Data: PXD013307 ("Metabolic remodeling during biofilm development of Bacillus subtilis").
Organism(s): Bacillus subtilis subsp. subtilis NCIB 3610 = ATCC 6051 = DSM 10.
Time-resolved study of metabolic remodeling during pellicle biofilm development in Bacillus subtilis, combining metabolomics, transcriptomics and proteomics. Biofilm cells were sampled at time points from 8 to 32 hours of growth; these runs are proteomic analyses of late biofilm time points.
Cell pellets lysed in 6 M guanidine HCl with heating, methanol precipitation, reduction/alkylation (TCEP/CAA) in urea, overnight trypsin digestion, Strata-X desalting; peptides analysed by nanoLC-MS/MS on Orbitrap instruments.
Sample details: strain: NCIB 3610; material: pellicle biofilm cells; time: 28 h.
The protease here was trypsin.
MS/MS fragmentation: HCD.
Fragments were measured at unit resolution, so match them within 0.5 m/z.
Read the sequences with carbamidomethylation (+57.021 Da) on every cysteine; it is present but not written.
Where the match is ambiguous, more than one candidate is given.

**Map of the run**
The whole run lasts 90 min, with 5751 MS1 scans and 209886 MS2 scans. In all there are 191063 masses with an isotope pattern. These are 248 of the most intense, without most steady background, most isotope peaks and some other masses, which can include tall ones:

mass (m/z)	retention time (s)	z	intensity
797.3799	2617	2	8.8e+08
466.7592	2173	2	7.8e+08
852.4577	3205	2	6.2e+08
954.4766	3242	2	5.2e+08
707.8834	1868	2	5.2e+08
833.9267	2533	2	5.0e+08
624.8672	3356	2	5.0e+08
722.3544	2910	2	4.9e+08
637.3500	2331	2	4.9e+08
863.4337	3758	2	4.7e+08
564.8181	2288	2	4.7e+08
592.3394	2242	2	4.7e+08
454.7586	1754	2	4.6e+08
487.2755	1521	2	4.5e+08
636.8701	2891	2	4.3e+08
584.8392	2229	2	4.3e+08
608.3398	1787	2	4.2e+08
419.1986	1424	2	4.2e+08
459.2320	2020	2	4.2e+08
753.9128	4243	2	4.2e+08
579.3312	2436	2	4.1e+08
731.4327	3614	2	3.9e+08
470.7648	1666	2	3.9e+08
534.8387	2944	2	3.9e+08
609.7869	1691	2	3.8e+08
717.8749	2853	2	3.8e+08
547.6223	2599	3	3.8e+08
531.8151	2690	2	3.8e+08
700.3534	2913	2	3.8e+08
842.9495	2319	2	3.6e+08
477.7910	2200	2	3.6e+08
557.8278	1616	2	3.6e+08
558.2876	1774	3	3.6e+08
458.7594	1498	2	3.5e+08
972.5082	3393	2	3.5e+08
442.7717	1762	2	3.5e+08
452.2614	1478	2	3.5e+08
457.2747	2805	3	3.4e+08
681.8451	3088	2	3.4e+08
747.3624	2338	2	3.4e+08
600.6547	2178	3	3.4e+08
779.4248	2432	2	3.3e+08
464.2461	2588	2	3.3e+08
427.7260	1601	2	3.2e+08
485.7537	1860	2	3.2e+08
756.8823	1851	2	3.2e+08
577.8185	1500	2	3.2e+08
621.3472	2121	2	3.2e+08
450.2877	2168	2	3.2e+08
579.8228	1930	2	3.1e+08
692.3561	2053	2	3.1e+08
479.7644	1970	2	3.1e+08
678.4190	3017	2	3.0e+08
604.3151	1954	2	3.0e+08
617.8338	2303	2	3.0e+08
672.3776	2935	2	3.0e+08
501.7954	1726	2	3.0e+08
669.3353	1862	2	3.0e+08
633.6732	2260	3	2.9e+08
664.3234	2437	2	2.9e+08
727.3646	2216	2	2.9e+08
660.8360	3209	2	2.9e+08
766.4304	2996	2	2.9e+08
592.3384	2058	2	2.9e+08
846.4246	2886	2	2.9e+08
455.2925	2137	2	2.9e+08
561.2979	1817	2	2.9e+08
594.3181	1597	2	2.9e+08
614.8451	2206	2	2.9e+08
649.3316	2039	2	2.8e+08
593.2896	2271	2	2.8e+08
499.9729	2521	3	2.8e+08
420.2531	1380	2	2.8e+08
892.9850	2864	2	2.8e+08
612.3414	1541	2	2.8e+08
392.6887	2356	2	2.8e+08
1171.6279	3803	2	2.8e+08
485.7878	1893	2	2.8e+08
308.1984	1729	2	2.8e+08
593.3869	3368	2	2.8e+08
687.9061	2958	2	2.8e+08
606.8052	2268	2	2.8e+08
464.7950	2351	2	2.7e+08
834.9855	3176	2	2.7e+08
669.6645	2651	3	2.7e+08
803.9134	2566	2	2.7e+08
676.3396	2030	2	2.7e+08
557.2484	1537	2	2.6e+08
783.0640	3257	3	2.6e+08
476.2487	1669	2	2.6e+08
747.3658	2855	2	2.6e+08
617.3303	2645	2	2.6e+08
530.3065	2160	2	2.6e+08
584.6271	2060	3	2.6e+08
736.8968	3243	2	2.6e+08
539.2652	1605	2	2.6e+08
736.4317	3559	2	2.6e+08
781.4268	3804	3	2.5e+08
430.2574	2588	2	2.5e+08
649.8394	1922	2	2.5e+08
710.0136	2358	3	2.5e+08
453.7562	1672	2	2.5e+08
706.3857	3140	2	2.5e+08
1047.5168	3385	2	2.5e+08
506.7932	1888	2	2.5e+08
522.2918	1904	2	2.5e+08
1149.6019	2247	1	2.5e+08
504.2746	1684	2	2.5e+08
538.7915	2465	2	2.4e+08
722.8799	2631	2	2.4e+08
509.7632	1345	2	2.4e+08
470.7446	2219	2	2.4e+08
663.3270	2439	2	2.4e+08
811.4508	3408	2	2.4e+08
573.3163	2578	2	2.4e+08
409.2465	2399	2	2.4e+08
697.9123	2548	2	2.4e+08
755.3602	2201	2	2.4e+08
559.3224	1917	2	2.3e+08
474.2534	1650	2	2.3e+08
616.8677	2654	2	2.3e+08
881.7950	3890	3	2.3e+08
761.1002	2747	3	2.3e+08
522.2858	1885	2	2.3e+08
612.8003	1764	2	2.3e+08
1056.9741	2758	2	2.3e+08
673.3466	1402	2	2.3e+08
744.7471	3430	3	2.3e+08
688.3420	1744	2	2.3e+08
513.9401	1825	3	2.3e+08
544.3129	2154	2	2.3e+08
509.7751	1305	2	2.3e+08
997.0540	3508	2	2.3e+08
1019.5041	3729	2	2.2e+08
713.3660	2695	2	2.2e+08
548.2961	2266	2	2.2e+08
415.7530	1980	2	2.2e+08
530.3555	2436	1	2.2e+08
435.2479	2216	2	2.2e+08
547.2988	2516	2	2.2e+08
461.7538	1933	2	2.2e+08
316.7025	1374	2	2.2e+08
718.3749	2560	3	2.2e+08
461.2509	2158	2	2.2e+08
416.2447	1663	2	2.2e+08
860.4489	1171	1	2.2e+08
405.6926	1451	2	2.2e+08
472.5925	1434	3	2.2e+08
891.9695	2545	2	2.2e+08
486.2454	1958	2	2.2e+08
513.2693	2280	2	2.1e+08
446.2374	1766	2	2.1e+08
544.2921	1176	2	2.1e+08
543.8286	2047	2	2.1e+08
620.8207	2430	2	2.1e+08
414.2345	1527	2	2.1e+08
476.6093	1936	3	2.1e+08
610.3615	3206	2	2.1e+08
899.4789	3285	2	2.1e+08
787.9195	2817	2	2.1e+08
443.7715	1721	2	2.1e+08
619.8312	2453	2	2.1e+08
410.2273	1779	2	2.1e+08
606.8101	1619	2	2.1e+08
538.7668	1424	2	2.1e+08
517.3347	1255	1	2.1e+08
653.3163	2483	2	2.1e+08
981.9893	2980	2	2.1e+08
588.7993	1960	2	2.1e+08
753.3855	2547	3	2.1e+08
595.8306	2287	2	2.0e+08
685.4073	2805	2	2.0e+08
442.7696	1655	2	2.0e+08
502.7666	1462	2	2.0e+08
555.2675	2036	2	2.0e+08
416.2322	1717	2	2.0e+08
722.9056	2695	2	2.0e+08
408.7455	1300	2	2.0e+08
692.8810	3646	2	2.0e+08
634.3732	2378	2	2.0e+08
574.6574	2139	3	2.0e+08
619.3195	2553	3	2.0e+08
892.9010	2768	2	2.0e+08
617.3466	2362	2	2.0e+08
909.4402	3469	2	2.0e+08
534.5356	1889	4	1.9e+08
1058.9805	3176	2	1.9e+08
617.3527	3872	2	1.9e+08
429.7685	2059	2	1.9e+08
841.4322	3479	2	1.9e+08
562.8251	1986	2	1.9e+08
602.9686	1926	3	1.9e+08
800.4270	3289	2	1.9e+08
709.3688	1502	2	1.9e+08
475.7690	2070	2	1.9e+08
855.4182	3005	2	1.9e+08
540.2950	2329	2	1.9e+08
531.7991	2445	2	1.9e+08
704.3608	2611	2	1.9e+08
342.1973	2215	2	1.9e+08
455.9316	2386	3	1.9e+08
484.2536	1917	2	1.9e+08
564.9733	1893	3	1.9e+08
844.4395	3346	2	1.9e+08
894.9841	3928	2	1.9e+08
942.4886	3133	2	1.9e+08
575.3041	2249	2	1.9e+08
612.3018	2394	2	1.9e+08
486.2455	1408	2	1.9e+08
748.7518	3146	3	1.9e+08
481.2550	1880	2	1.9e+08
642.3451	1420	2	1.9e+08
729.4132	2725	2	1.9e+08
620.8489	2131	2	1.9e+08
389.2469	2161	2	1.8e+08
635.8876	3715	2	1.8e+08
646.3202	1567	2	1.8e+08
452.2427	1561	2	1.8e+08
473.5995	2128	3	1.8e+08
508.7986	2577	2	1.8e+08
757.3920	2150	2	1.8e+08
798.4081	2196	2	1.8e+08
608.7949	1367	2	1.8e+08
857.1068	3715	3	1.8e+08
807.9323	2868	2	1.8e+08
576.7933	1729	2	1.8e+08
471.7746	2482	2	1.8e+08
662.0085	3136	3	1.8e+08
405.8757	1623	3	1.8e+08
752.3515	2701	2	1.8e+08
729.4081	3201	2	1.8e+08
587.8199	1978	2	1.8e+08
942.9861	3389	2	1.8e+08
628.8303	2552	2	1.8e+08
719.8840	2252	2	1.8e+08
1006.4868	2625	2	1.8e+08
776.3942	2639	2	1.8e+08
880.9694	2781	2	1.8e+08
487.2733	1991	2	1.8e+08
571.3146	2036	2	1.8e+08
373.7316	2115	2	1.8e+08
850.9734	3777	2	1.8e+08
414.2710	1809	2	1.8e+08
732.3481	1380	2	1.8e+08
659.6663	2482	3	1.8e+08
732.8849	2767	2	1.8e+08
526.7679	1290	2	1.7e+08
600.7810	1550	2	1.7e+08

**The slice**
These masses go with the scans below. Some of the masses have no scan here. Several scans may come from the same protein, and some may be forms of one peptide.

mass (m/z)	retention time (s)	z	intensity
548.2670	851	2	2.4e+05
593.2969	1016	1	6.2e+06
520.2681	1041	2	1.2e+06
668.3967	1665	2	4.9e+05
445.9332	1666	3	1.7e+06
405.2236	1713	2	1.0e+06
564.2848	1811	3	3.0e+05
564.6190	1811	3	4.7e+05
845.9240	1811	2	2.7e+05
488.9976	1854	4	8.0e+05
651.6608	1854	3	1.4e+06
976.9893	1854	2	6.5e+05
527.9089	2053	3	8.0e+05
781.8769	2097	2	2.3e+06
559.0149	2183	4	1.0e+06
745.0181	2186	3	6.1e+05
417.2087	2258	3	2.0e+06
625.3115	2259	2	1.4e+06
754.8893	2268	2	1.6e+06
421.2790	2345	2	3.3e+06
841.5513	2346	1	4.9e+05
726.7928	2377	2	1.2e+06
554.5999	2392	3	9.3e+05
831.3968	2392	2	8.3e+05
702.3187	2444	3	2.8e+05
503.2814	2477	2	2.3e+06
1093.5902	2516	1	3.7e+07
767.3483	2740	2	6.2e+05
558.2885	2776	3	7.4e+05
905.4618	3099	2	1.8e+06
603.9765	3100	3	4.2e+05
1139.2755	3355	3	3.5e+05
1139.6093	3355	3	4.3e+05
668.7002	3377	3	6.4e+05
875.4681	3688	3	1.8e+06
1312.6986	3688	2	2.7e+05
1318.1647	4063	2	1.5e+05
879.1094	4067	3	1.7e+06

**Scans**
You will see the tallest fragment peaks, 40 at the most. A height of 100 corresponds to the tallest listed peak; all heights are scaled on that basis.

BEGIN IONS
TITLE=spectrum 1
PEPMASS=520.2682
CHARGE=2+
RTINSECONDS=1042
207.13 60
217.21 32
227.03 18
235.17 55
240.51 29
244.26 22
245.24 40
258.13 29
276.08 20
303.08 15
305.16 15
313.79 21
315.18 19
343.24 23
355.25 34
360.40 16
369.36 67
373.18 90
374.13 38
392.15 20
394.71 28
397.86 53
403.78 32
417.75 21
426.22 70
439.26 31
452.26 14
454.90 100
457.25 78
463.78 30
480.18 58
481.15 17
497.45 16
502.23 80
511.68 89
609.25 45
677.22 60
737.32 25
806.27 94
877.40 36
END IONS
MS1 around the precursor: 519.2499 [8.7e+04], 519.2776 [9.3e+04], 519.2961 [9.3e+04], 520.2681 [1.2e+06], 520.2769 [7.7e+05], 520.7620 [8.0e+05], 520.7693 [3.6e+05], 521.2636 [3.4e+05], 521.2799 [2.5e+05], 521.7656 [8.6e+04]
Explained peaks:
ion	m/z
b9²⁺	454.90
prec-H2O²⁺	511.68
b6²⁺	369.36
b4	480.18
b7²⁺	397.86
b5	609.25
b6	737.32
b3	343.24
b2	244.26
a3	315.18
b2-NH3	227.03
b4+i	481.15
y4	303.08
b5²⁺	305.16
a4	452.26
Possible identities:
1) RSVHEQGGGI | 99%

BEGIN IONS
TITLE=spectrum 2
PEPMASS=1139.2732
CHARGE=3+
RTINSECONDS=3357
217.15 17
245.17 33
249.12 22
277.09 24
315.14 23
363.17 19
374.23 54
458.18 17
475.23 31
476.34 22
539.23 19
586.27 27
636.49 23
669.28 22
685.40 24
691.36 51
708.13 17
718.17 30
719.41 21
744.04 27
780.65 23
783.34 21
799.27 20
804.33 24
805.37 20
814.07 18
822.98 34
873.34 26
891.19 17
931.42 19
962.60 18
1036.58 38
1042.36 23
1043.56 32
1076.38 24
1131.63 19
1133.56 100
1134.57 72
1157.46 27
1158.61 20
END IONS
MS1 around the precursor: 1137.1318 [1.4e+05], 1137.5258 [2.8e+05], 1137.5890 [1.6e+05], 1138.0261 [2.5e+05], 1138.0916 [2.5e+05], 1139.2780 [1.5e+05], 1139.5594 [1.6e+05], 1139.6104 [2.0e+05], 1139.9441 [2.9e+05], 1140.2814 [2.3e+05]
Explained peaks:
ion	m/z
y11	1133.56
y11+i	1134.57
y3	374.23
y6	691.36
y4	475.23
b10	1157.46
y5-H2O	586.27
y8-H2O	873.34
y7	804.33
y10	1076.38
b7	783.34
b10+i	1158.61
y9	962.60
y4-NH3	458.18
Possible identities:
1) KPTINQTFQVDNVTGLTNVLVGNASLSETVQK | 90%

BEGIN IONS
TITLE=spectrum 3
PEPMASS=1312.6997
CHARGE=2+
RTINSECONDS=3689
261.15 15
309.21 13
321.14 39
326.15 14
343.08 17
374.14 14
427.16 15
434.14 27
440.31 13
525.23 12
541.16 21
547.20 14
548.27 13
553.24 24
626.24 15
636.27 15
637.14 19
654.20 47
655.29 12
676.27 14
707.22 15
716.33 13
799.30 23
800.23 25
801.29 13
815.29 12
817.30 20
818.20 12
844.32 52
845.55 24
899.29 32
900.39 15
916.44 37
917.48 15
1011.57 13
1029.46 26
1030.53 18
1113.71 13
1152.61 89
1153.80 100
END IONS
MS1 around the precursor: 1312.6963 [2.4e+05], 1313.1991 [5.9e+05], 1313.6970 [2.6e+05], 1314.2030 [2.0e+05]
Explained peaks:
ion	m/z
y11	1152.61
y8	844.32
b6	654.20
y3	321.14
b8	916.44
b8-NH3	899.29
y4	434.14
b9	1029.46
b7-NH3	800.23
b7-H2O	799.30
b5	541.16
b7	817.30
b6-NH3	637.14
b9+i	1030.53
b8+i	917.48
a6	626.24
b8-NH3+i	900.39
b6-H2O	636.27
b4	427.16
y5	547.20
y6	676.27
b7-NH3+i	801.29
b9-H2O	1011.57
b6+i	655.29
b7+i	818.20
Possible identities:
1) TPIDNLYVLTSGPTPPNPAELLSSK | 99%

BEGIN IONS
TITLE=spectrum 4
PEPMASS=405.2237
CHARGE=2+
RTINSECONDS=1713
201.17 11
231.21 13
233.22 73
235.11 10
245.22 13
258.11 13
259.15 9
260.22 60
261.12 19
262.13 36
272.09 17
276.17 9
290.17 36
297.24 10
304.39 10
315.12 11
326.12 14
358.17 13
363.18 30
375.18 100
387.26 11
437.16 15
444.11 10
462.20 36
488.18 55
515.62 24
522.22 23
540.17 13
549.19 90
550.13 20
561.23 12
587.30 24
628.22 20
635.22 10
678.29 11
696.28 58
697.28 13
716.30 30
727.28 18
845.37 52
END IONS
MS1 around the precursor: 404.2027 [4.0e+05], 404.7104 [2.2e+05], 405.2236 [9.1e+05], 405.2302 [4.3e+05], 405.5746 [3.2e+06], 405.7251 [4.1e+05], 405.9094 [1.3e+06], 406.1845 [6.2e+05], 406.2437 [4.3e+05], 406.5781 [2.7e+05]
Explained peaks:
ion	m/z
y3	375.18
y5	549.19
a2	233.22
y2	260.22
y6	696.28
y4	462.20
a5	522.22
b2	261.12
y3-NH3	358.17
y6+i	697.28
y6-H2O	678.29
Possible identities:
1) LFSSDIK | 99%

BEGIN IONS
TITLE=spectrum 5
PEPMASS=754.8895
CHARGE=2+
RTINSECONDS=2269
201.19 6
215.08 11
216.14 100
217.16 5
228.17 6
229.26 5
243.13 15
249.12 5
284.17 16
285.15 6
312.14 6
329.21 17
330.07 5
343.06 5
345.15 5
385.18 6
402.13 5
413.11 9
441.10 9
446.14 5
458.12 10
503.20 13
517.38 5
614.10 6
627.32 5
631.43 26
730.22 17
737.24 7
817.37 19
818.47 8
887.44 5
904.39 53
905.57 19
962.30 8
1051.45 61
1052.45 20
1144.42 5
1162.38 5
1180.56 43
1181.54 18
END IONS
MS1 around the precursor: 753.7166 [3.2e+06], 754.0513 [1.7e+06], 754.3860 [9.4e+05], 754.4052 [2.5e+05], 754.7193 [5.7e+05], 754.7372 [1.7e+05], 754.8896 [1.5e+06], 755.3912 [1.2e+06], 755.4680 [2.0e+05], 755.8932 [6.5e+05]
Explained peaks:
ion	m/z
b2	216.14
y9	1051.45
y8	904.39
y10	1180.56
y5	631.43
y9+i	1052.45
y7	817.37
y8+i	905.57
y10+i	1181.54
b3	329.21
y6	730.22
y4	503.20
b4	458.12
b4-NH3	441.10
y7+i	818.47
b3-NH3	312.14
y3-NH3	385.18
y9-H2O²⁺	517.38
y10-H2O	1162.38
y3	402.13
y8-NH3	887.44
Possible identities:
1) TNIEFSSVQTNLR | 99%

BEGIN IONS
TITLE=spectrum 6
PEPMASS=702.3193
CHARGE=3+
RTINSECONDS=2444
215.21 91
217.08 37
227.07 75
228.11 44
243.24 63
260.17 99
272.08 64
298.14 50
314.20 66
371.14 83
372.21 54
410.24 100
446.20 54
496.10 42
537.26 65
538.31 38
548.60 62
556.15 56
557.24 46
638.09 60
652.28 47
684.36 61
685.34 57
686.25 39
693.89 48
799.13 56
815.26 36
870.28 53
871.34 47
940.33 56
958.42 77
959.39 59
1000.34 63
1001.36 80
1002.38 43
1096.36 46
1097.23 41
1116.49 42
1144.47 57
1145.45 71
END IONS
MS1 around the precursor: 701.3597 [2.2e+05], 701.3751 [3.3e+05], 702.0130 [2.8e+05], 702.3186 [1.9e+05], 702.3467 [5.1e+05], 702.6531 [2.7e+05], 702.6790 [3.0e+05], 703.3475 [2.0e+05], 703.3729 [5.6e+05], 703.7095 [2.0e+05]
Explained peaks:
ion	m/z
b4	410.24
y4	537.26
y9²⁺	548.60
b6	638.09
y6	799.13
y7	870.28
y5	652.28
y9	1096.36
y9+i	1097.23
Possible identities:
1) SGHQPMLEEPEAFDQSFR | 90%

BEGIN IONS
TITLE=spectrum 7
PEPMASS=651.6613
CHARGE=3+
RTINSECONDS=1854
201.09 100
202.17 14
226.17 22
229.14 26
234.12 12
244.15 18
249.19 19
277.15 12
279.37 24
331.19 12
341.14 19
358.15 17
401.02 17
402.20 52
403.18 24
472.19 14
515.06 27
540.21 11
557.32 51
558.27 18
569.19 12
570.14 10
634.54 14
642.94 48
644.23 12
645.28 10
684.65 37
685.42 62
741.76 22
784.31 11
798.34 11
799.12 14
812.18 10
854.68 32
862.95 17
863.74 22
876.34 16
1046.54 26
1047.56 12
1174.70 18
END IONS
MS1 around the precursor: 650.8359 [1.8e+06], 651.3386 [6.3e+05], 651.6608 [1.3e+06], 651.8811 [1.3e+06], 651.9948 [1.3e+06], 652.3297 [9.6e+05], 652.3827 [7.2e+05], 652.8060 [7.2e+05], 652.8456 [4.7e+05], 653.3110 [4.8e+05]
Explained peaks:
ion	m/z
a2	201.09
y4	557.32
y11²⁺	684.65
y8²⁺	515.06
b2	229.14
y4²⁺	279.37
y12²⁺	741.76
y4+i	558.27
y14²⁺	862.95
y6²⁺	401.02
b3	358.15
b4	472.19
y2	331.19
y4-NH3	540.21
y13²⁺	798.34
b14²⁺	812.18
Possible identities:
1) DIENLPQDIDKDPERR | 99%

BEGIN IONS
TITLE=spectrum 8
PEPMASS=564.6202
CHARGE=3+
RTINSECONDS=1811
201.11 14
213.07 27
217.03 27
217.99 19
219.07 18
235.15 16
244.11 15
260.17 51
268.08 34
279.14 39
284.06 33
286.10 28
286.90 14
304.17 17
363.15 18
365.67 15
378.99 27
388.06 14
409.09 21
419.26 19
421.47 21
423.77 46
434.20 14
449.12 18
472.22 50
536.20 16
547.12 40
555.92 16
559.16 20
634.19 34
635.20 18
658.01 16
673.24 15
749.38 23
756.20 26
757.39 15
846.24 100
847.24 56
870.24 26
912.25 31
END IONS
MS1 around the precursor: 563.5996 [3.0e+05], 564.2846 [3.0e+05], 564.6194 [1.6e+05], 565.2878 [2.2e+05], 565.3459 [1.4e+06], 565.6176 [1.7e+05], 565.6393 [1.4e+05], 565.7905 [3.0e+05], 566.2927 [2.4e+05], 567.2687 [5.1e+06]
Explained peaks:
ion	m/z
y7	846.24
y7+i	847.24
b9²⁺	472.22
y7²⁺	423.77
y5	634.19
y2-H2O	286.10
y3²⁺	217.03
y6	749.38
b5	559.16
y5+i	635.20
y2	304.17
b6	673.24
b7²⁺	388.06
Possible identities:
1) KVALFNTAPDNSEER as its M+1 isotope | 99%

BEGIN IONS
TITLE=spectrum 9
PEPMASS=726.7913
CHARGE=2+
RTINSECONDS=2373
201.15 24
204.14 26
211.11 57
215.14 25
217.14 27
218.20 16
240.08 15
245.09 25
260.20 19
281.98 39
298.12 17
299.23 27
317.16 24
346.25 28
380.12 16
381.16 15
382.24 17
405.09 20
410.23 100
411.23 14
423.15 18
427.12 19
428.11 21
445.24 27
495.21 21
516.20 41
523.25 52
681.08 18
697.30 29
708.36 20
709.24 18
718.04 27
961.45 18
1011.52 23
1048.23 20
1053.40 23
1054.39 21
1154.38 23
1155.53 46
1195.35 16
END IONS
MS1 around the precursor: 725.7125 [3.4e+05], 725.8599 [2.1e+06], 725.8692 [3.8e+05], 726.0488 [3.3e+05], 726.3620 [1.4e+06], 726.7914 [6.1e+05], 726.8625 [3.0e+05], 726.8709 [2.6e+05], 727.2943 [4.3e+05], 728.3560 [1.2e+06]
Explained peaks: no ion series assigned
Possible identities: unassigned

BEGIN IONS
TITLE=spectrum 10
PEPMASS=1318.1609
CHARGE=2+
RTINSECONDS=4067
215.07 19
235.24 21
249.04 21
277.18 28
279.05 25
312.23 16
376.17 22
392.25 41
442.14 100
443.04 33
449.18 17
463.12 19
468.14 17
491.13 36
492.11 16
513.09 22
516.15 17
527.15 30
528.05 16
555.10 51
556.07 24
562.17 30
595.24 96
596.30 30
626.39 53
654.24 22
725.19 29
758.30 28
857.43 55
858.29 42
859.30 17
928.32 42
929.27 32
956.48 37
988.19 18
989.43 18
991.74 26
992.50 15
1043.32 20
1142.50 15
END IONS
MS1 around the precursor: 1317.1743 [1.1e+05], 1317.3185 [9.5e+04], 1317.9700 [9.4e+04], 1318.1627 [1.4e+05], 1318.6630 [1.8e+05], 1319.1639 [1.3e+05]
Explained peaks:
ion	m/z
b3	442.14
y5	595.24
b4	555.10
y8	928.32
y17²⁺	956.48
b3+i	443.04
y8+i	929.27
a4	527.15
y5+i	596.30
b6	725.19
y6	758.30
y18²⁺	991.74
b2	279.05
b4+i	556.07
b5	654.24
y9	1043.32
y10	1142.50
Possible identities:
1) YDYLVAPVSLWDAVDGLYPHVDK | 99%

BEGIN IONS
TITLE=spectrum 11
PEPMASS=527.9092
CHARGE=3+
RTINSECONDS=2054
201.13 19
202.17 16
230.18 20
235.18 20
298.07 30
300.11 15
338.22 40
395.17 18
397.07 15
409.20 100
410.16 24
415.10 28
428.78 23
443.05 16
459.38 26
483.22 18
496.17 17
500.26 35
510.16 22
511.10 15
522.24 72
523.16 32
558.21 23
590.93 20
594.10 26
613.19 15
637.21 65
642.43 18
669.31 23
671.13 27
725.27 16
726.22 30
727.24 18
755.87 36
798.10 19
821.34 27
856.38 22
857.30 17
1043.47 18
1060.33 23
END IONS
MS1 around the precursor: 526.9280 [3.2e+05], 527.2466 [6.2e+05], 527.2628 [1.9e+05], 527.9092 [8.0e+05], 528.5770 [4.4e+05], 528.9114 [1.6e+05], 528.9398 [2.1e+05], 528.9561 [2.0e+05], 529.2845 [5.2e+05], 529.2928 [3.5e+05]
Explained peaks:
ion	m/z
y3	409.20
y4	522.24
y5	637.21
y2	338.22
y13²⁺	755.87
y4+i	523.16
y11²⁺	671.13
y3+i	410.16
b10	1060.33
y10²⁺	590.93
y9	1043.47
Possible identities:
1) AGICHSDGFDLAYR | 99%

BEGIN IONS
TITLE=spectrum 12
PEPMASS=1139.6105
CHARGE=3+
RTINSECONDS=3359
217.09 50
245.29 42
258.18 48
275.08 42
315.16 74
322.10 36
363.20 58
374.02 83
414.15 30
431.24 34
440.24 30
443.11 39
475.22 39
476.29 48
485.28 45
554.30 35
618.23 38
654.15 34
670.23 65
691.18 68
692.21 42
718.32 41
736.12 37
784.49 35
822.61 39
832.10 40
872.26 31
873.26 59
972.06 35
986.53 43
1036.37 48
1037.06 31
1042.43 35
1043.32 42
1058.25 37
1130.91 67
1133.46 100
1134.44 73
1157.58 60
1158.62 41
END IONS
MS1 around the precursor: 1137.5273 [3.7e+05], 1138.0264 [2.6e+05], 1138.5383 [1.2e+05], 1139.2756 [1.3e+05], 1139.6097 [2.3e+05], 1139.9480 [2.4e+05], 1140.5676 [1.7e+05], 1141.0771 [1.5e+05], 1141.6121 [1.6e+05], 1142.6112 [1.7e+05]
Explained peaks:
ion	m/z
y11	1133.46
y3	374.02
y11+i	1134.44
y6	691.18
b10	1157.58
b19²⁺	1036.37
b18²⁺	986.53
y2	275.08
b10+i	1158.62
b15²⁺	822.61
y4	475.22
b5	554.30
b4	440.24
Possible identities:
1) KPTINQTFQVDNVTGLTNVLVGNASLSETVQK as its M+1 isotope | 85%

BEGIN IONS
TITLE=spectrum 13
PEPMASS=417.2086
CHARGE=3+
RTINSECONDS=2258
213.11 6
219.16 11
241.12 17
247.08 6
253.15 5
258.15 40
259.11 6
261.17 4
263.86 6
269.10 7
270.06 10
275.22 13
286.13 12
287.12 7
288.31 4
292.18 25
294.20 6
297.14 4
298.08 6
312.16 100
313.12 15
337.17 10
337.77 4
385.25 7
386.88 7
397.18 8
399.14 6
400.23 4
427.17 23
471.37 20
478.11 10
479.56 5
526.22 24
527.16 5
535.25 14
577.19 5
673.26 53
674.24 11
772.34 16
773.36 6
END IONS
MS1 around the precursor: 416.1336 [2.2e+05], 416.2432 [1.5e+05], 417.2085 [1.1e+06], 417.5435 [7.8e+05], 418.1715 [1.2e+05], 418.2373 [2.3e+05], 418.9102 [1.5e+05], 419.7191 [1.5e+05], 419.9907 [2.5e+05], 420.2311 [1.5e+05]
Explained peaks:
ion	m/z
y2	312.16
y5	673.26
y6³⁺	258.15
b2	292.18
y4	526.22
y3	427.17
y6	772.34
y8-NH3²⁺ or y8-H2O²⁺	535.25
y5+i	674.24
y5²⁺	337.17
b3	478.11
y6²⁺	386.88
y6+i	773.36
y2-H2O	294.20
b4	577.19
y4+i	527.16
Possible identities:
1) YQWVFVDHR | 99%

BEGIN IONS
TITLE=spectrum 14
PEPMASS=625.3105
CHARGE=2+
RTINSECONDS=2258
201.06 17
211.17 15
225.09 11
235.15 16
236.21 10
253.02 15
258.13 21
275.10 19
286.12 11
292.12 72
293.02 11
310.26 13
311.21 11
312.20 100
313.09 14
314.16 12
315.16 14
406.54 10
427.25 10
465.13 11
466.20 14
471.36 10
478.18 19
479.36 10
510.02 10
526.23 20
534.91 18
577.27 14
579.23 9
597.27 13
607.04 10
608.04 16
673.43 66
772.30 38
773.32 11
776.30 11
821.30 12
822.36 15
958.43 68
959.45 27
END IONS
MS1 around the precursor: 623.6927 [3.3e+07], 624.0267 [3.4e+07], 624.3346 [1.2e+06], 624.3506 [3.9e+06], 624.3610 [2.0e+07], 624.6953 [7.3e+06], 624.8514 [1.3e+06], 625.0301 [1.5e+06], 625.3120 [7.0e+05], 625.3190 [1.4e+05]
The same neutral mass as scan 13, in a different charge state and at about the same time. Shared peaks include that scan's b2, b3, b4, y2, y3, y4, y5 and y6.
Explained peaks:
ion	m/z
y2	312.20
b2	292.12
y7	958.43
y5	673.43
y6	772.30
y7+i	959.45
y4	526.23
b2-NH3	275.10
b3	478.18
b4	577.27
y6+i	773.32
y3	427.25
Possible identities:
1) YQWVFVDHR | 99%

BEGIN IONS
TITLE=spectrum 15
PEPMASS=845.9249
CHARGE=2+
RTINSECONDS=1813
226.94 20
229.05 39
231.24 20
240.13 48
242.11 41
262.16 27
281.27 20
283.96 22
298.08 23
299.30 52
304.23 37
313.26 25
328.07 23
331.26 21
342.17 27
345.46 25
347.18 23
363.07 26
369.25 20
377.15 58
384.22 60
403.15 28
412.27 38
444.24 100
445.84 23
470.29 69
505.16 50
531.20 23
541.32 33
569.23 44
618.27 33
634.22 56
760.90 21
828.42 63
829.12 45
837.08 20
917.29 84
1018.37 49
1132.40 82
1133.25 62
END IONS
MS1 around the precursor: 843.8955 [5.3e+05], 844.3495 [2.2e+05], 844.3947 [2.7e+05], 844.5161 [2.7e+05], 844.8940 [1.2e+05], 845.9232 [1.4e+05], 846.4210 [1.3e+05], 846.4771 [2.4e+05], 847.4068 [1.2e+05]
Explained peaks:
ion	m/z
y8	917.29
y10	1132.40
b8-NH3	828.42
y10+i	1133.25
a4	384.22
y5	634.22
b3	299.30
y9	1018.37
b4	412.27
y2	304.23
b5-H2O	541.32
prec-H2O²⁺	837.08
b3-H2O	281.27
Possible identities:
1) KVALFNTAPDNSEER | 99%

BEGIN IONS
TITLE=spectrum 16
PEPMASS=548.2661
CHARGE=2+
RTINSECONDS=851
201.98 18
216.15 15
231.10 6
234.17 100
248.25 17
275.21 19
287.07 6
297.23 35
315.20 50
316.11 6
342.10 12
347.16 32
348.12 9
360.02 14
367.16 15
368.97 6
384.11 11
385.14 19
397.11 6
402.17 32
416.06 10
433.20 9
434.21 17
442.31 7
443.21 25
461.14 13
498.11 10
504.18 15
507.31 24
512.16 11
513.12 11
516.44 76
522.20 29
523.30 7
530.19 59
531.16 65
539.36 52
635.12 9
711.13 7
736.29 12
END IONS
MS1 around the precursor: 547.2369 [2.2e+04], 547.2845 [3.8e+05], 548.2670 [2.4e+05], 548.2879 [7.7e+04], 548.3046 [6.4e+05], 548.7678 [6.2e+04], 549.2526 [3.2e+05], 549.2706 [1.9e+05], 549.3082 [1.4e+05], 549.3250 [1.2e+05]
Explained peaks:
ion	m/z
y2	234.17
prec-H2O²⁺	539.36
y3	347.16
b4	507.31
y7²⁺	434.21
y2-H2O	216.15
b3	360.02
y6	736.29
b3-H2O	342.10
y6²⁺	368.97
Possible identities:
1) NNMFNQISK | 45%

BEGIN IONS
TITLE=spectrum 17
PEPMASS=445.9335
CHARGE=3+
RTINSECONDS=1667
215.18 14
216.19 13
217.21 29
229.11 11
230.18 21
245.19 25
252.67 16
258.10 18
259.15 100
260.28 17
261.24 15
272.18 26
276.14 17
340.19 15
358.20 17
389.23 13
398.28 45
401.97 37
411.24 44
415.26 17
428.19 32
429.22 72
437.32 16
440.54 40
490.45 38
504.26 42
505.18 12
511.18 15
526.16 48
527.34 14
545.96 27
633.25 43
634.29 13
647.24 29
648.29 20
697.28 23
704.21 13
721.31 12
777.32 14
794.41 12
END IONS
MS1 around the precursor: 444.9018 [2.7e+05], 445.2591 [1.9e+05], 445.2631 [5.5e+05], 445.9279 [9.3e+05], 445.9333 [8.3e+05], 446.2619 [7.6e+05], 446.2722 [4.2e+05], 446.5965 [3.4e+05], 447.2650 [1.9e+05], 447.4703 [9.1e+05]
Explained peaks:
ion	m/z
b5	526.16
y3 or b4	398.28
y6	697.28
y4	511.18
b5+i	527.34
Possible identities:
1) RGLAQISVLHNK | 98%

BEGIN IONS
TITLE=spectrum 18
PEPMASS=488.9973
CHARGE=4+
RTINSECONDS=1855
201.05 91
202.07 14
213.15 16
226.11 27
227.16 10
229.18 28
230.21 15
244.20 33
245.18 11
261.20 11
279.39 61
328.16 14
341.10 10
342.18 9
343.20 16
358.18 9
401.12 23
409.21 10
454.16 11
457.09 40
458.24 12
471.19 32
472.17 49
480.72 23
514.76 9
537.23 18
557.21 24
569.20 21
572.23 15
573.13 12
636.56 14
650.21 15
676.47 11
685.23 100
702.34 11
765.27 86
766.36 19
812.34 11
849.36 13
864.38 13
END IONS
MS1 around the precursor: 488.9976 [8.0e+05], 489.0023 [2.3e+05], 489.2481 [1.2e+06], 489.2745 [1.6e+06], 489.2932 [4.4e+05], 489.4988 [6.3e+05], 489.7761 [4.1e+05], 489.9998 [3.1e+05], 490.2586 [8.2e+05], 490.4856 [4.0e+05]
Same neutral mass as scan 7, in a different charge state and at about the same time. Shared peaks include that scan's b2, b3, b4, b14²⁺, y4, y4²⁺ and y8²⁺.
Explained peaks:
ion	m/z
y11²⁺	685.23
a2	201.05
y4²⁺	279.39
b4	472.17
y11³⁺	457.09
b2	229.18
y4	557.21
y9²⁺	572.23
y10²⁺	636.56
b14²⁺	812.34
b4-H2O or b8-H2O²⁺	454.16
b3	358.18
y8²⁺	514.76
Possible identities:
1) DIENLPQDIDKDPERR | 99%

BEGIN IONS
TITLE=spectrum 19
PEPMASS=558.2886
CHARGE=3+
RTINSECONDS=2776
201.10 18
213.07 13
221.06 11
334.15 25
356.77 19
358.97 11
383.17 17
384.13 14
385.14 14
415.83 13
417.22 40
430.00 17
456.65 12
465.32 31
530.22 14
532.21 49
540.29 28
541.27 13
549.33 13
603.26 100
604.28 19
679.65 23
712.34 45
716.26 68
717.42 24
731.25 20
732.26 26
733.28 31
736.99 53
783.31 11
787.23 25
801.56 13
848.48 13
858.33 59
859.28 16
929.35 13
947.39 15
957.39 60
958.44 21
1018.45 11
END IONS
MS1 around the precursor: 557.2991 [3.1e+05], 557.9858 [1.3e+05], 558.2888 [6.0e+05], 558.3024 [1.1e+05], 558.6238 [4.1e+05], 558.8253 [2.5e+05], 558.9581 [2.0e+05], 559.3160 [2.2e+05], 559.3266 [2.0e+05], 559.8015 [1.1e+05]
Explained peaks:
ion	m/z
y5	603.26
y6	716.26
b9	957.39
b8	858.33
y13²⁺	736.99
y4	532.21
y3	417.22
b7	787.23
y6+i	717.42
y12²⁺	679.65
b9+i	958.44
y5+i	604.28
b2	201.10
b8²⁺	430.00
b8+i	859.28
y14²⁺	801.56
Possible identities:
1) AEDSRLDAVLADIER | 99%

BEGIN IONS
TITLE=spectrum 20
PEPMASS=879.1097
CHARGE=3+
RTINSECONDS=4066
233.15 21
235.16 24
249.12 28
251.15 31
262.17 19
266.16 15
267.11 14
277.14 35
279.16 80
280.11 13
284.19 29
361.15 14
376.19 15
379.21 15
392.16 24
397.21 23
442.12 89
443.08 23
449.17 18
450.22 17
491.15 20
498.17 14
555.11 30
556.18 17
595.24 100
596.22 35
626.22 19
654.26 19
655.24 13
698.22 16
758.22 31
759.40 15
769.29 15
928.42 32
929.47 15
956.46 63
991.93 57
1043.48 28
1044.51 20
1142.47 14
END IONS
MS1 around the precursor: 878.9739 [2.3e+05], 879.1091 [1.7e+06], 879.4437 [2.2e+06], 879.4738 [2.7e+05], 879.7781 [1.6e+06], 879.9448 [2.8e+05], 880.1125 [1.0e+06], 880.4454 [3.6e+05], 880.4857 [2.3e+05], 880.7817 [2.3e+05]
The same neutral mass as scan 10, in a different charge state and at about the same time. The peaks in common include scan 10's b4, b5, y5, y8, y9, y10, y17²⁺ and y18²⁺.
Explained peaks:
ion	m/z
y5	595.24
b3	442.12
b2	279.16
y17²⁺	956.46
y18²⁺	991.93
y5+i	596.22
y8	928.42
a2	251.15
y6 or y13²⁺	758.22
b4	555.11
y9	1043.48
b3+i	443.08
y9+i	1044.51
y2	262.17
b5	654.26
y8+i	929.47
y3	361.15
y4	498.17
y10	1142.47
Possible identities:
1) YDYLVAPVSLWDAVDGLYPHVDK | 99%

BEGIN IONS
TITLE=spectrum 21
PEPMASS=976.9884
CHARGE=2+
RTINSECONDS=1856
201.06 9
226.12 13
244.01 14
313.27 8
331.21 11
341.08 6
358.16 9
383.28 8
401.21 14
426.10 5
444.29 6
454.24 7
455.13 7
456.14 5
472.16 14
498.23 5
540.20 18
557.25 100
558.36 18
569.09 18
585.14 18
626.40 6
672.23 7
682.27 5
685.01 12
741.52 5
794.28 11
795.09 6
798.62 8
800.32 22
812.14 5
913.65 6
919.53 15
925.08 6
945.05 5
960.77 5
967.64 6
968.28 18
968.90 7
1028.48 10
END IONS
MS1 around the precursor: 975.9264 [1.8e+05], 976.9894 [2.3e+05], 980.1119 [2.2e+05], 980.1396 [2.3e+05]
The same neutral mass as scan 7, in a different charge state and at about the same time. Shared peaks include that scan's b3, b4, y2, y4, y11²⁺, y12²⁺ and y13²⁺.
Explained peaks:
ion	m/z
y4	557.25
y6	800.32
y4+i	558.36
b5	585.14
y4-NH3	540.20
y15²⁺	919.53
b4	472.16
y11²⁺	685.01
y2	331.21
y8	1028.48
b3	358.16
a2	201.06
y2-H2O	313.27
y13²⁺	798.62
y5	672.23
b4-NH3	455.13
b4-H2O	454.24
b3-NH3	341.08
a4	444.29
b6	682.27
y12²⁺	741.52
Possible identities:
1) DIENLPQDIDKDPERR | 99%

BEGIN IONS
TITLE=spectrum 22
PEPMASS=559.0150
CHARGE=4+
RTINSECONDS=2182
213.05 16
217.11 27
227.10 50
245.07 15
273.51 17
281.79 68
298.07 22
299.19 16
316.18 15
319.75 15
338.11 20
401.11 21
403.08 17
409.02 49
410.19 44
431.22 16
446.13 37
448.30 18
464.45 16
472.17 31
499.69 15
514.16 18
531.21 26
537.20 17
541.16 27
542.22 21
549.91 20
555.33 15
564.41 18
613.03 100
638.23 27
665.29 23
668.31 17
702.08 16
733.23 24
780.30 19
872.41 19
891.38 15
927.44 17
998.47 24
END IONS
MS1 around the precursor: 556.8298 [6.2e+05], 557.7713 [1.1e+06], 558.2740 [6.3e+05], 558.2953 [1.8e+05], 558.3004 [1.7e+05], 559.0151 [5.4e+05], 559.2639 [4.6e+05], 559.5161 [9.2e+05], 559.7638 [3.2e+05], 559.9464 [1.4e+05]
Against scan 6, this peptide measures about 128.09 Da heavier. Shared peaks include that scan's b6. Moved by the same mass, divided by the ion's charge: that scan's y4 to 665.29 (y5 here), y5 to 780.30 (y6 here), y6 to 927.44 (y7 here), y7 to 998.47 (y8 here), y9²⁺ to 613.03 (y10²⁺ here).
Explained peaks:
ion	m/z
y10²⁺	613.03
y10³⁺	409.02
b6	638.23
y8	998.47
y5	665.29
y6	780.30
y9²⁺	564.41
y4	537.20
y11-H2O²⁺	668.31
y7	927.44
y7²⁺	464.45
y9-H2O²⁺	555.33
y8²⁺	499.69
b6²⁺	319.75
Possible identities:
1) SGHQPMLEEPEAFDQSFRK | 99%

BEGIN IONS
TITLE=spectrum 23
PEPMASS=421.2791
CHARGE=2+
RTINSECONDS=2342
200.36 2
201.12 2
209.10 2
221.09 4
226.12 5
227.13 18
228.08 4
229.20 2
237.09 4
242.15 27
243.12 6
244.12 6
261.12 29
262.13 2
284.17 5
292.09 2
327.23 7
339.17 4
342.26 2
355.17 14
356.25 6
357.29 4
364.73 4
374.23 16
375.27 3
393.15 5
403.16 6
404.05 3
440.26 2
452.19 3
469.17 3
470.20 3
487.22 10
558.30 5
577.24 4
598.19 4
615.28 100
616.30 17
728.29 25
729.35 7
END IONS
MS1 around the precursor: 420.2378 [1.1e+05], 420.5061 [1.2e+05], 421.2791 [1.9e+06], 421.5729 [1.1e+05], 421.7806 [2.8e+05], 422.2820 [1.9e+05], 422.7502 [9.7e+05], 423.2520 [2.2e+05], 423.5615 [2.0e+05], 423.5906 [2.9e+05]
Explained peaks:
ion	m/z
y6	615.28
y2	261.12
y7	728.29
b2	227.13
y6+i	616.30
y3	374.23
b4	355.17
y4	487.22
a4	327.23
y7+i	729.35
b3	284.17
y5	558.30
y7²⁺	364.73
y3+i	375.27
a5	440.26
b2-H2O	209.10
Possible identities:
1) LLGALLNK | 99%

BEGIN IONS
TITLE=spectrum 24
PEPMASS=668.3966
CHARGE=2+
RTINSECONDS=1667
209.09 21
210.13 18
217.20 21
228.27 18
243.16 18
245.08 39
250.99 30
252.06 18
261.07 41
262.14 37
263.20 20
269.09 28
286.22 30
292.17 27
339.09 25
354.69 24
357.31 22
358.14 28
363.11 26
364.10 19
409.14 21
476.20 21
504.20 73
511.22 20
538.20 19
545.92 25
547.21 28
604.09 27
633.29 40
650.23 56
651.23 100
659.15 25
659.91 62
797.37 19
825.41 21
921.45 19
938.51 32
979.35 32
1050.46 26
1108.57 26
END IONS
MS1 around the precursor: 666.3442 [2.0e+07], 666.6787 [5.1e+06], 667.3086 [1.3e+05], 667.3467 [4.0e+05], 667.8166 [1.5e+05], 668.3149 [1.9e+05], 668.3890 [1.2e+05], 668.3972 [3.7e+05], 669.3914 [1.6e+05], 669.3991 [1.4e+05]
Explained peaks:
ion	m/z
y2	261.07
y8	938.51
prec-H2O²⁺	659.15
b8	825.41
y4	511.22
b9-NH3 or y8-NH3	921.45
y2-H2O	243.16
Possible identities:
1) RGLAQISVLHNK | 45%

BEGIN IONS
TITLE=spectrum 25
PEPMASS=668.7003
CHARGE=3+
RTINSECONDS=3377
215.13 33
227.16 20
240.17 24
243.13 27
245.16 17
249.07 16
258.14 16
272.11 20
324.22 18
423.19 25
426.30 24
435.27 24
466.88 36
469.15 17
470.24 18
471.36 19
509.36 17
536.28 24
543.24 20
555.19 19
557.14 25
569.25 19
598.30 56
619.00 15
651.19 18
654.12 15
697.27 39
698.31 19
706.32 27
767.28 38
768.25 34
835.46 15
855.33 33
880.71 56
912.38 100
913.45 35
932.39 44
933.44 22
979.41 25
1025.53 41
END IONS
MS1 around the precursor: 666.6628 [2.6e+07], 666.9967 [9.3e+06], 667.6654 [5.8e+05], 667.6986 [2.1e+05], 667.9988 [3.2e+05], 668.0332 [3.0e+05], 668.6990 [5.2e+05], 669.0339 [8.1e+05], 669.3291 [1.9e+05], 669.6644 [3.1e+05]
Explained peaks:
ion	m/z
y8	912.38
y4	598.30
y9	1025.53
y5	697.27
b8	767.28
y8+i	913.45
a2	215.13
y7	855.33
b2	243.13
b6	557.14
b10	979.41
y3	435.27
y2	272.11
y5+i	698.31
b7 or b14²⁺	654.12
b13²⁺	619.00
Possible identities:
1) IEGEGAPILVIGSAVYYPR | 99%

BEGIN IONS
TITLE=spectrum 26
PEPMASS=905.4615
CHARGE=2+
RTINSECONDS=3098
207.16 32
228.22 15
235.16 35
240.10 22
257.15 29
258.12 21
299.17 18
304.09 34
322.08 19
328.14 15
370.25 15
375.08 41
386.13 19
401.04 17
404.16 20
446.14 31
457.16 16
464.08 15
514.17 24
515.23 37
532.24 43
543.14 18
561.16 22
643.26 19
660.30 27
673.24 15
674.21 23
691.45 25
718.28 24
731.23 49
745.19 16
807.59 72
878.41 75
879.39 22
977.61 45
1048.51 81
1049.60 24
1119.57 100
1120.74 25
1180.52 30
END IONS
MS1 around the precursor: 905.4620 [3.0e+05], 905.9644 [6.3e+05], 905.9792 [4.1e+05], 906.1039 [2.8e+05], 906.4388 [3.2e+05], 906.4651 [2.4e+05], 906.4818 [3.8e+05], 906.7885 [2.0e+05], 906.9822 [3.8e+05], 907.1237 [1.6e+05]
Explained peaks:
ion	m/z
y10	1119.57
y9	1048.51
y7	878.41
y6	731.23
y8	977.61
y4	532.24
b4-H2O	375.08
y4-NH3	515.23
b2	235.16
b3-H2O	304.09
a2	207.16
b5-H2O	446.14
y5	660.30
b7	691.45
y10+i	1120.74
y9+i	1049.60
y4-H2O	514.17
b7-NH3	674.21
y7+i	879.39
b6-NH3	561.16
y3	404.16
b3	322.08
y5-NH3	643.26
y3-H2O	386.13
y14²⁺ or b8-NH3	745.19
b5	464.08
b7-H2O	673.24
Possible identities:
1) SFSAANLAAVFAQQQEK | 99%

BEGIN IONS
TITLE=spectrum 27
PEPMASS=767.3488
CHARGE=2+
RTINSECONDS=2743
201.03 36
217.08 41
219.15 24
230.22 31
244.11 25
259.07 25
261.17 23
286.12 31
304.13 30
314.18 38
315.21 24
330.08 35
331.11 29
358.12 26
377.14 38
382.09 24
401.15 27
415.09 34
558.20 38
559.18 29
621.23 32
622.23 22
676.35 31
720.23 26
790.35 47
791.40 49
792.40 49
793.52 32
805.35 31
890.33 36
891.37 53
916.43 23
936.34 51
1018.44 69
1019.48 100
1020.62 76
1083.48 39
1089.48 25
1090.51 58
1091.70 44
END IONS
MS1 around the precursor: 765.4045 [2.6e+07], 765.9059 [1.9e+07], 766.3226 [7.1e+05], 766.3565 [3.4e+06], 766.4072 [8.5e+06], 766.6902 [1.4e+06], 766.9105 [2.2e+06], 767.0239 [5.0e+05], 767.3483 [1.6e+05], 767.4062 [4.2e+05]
Explained peaks:
ion	m/z
y8	936.34
b2	217.08
y9	1083.48
b3-H2O	286.12
y6	676.35
y7	805.35
b3 or y2	304.13
a10	1089.48
Possible identities:
1) SESFFMETASLER | 99%

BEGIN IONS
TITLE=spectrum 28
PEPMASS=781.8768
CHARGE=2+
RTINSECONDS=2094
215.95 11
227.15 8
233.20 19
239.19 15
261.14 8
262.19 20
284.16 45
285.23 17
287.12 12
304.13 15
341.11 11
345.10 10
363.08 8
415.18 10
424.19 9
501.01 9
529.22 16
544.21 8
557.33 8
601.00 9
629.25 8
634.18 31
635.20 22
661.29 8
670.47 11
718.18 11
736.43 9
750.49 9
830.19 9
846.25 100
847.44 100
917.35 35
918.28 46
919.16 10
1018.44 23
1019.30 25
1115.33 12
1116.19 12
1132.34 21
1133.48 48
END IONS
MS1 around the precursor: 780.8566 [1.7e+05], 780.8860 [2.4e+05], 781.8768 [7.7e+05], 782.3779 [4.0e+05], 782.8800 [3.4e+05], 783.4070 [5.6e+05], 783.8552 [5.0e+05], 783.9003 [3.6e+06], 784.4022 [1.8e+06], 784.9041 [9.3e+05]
Compared with scan 15, this peptide measures about 128.10 Da lighter. Shared peaks include that scan's y2, y5, y8, y9 and y10. Shifted by that mass: that scan's b4 to 284.16 (b3 here).
Explained peaks:
ion	m/z
y7	846.25
b3	284.16
y8	917.35
y5	634.18
y9	1018.44
y10	1132.34
y2	304.13
y2-NH3	287.12
y3-H2O	415.18
b6-NH3	629.25
Possible identities:
1) VALFNTAPDNSEER | 99%

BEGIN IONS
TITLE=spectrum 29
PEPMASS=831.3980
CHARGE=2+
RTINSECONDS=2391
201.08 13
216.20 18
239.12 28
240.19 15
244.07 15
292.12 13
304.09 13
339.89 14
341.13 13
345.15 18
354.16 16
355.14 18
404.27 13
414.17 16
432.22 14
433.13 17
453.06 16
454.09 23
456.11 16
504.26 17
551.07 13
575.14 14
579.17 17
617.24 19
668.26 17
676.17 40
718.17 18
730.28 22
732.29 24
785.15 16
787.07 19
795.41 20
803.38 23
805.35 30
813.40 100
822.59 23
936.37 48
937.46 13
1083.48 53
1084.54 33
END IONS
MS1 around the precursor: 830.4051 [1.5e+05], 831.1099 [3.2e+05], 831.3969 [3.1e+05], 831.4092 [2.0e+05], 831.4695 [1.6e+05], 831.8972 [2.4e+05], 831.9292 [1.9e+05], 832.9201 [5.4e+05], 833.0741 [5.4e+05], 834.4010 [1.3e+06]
Relative to scan 27, this peptide measures about 128.10 Da heavier. Recurring here: that scan's y6, y7, y8 and y9. Moved by the same mass: scan 27's b2 to 345.15 (b3 here).
Explained peaks:
ion	m/z
y9	1083.48
y8	936.37
y6	676.17
y9+i	1084.54
y7	805.35
prec-H2O²⁺	822.59
b3	345.15
b2	216.20
b5	579.17
y4	504.26
b4-H2O	414.17
b4	432.22
y5	575.14
y8+i	937.46
a4	404.27
y2	304.09
Possible identities:
1) KSESFFMETASLER | 99%

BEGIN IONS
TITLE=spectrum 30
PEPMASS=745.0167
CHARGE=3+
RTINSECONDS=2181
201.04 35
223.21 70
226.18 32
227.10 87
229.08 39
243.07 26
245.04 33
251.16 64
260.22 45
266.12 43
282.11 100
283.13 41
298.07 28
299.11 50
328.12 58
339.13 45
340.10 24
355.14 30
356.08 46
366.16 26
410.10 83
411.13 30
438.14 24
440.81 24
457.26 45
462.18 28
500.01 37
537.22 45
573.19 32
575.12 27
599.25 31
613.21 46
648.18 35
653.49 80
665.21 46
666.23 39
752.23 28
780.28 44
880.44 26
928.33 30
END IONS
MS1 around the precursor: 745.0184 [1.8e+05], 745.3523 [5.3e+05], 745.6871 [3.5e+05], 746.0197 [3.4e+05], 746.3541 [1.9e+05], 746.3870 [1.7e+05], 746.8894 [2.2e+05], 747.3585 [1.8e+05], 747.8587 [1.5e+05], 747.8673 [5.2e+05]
The same neutral mass as scan 22, in a different charge state and at about the same time. Shared peaks include that scan's y4, y5, y6 and y10²⁺.
Explained peaks:
ion	m/z
b3	282.11
b4	410.10
y10²⁺	613.21
y5	665.21
y4	537.22
y6	780.28
b4+i	411.13
b8	880.44
b8²⁺	440.81
Possible identities:
1) SGHQPMLEEPEAFDQSFRK | 99%

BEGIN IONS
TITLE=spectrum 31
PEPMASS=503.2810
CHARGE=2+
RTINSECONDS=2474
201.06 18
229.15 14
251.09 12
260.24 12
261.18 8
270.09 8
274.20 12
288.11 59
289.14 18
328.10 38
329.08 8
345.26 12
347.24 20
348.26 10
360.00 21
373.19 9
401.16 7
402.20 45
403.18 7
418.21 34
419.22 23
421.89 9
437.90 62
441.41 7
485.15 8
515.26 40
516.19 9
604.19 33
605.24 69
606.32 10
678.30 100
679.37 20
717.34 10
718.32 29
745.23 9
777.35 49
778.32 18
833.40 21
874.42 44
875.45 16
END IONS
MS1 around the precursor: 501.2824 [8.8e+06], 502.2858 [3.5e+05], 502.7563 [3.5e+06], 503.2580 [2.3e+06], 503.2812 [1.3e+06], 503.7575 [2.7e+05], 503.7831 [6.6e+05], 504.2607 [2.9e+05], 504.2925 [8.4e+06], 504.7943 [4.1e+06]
Explained peaks:
ion	m/z
y6	678.30
y8²⁺	437.90
y7	777.35
y4	402.20
y8	874.42
y5	515.26
b3	328.10
b5	604.19
y6+i	679.37
a2	201.06
y7+i	778.32
y8+i	875.45
b2	229.15
y3	345.26
y5+i	516.19
y4+i	403.18
Possible identities:
1) MPVYIGLGR | 99%

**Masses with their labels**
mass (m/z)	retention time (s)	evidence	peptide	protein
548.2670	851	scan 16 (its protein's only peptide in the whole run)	NNMFNQISK (only a guess)	Transposase, IS605 OrfB family (A0A0D1I6J0), if the peptide is right (rests on one peptide)
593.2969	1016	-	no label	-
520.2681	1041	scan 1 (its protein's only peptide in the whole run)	RSVHEQGGGI	cysP (rests on one peptide)
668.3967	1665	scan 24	RGLAQISVLHNK (only a guess)	yveL, if the peptide is right
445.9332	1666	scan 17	RGLAQISVLHNK	yveL
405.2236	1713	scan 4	LFSSDIK	yclE
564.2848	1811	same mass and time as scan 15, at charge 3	KVALFNTAPDNSEER	yclE
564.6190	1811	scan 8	KVALFNTAPDNSEER as its M+1 isotope	yclE
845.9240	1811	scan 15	KVALFNTAPDNSEER	yclE
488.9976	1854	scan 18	DIENLPQDIDKDPERR	yclE
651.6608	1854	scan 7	DIENLPQDIDKDPERR	yclE
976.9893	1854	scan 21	DIENLPQDIDKDPERR	yclE
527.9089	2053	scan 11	AGICHSDGFDLAYR	yclE
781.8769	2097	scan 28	VALFNTAPDNSEER	yclE
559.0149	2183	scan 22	SGHQPMLEEPEAFDQSFRK	yclE
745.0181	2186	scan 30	SGHQPMLEEPEAFDQSFRK	yclE
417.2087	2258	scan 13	YQWVFVDHR	yclE
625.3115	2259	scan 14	YQWVFVDHR	yclE
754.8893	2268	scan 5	TNIEFSSVQTNLR	yveL
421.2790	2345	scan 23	LLGALLNK	yveL
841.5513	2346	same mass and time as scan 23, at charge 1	LLGALLNK	yveL
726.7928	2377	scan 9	no label	-
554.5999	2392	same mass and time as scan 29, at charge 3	KSESFFMETASLER	yclE
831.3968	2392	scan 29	KSESFFMETASLER	yclE
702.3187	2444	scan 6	SGHQPMLEEPEAFDQSFR	yclE
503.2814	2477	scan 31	MPVYIGLGR	yclE
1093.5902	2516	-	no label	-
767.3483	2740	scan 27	SESFFMETASLER	yclE
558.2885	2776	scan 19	AEDSRLDAVLADIER	yclE
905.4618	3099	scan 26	SFSAANLAAVFAQQQEK	yveL
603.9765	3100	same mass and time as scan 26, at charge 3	SFSAANLAAVFAQQQEK	yveL
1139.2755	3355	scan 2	KPTINQTFQVDNVTGLTNVLVGNASLSETVQK	yveL
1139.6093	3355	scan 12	KPTINQTFQVDNVTGLTNVLVGNASLSETVQK as its M+1 isotope	yveL
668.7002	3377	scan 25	IEGEGAPILVIGSAVYYPR	yclE
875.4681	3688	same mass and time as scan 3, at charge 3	TPIDNLYVLTSGPTPPNPAELLSSK	yveL
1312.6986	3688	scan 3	TPIDNLYVLTSGPTPPNPAELLSSK	yveL
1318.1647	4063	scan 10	YDYLVAPVSLWDAVDGLYPHVDK	yclE
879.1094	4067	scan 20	YDYLVAPVSLWDAVDGLYPHVDK	yclE

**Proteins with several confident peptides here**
- Scans 2, 3, 5, 12, 17, 23 and 26: 6 peptides of Putative tyrosine-protein kinase YveL (yveL, P71051). These scans cover residues 10-21, 33-45, 59-75, 86-142 and 209-216 of its 227 residues. Scan 24 may belong here too.
- Scans 4, 6, 7, 8, 10, 11, 13, 14, 15, 18, 19, 20, 21, 22, 25, 27, 28, 29, 30 and 31: 14 peptides of AB hydrolase superfamily protein YclE (yclE, P94407). These scans cover residues 4-43, 46-54, 65-79, 114-128, 131-144, 151-166, 222-253 and 259-277 of its 281 residues.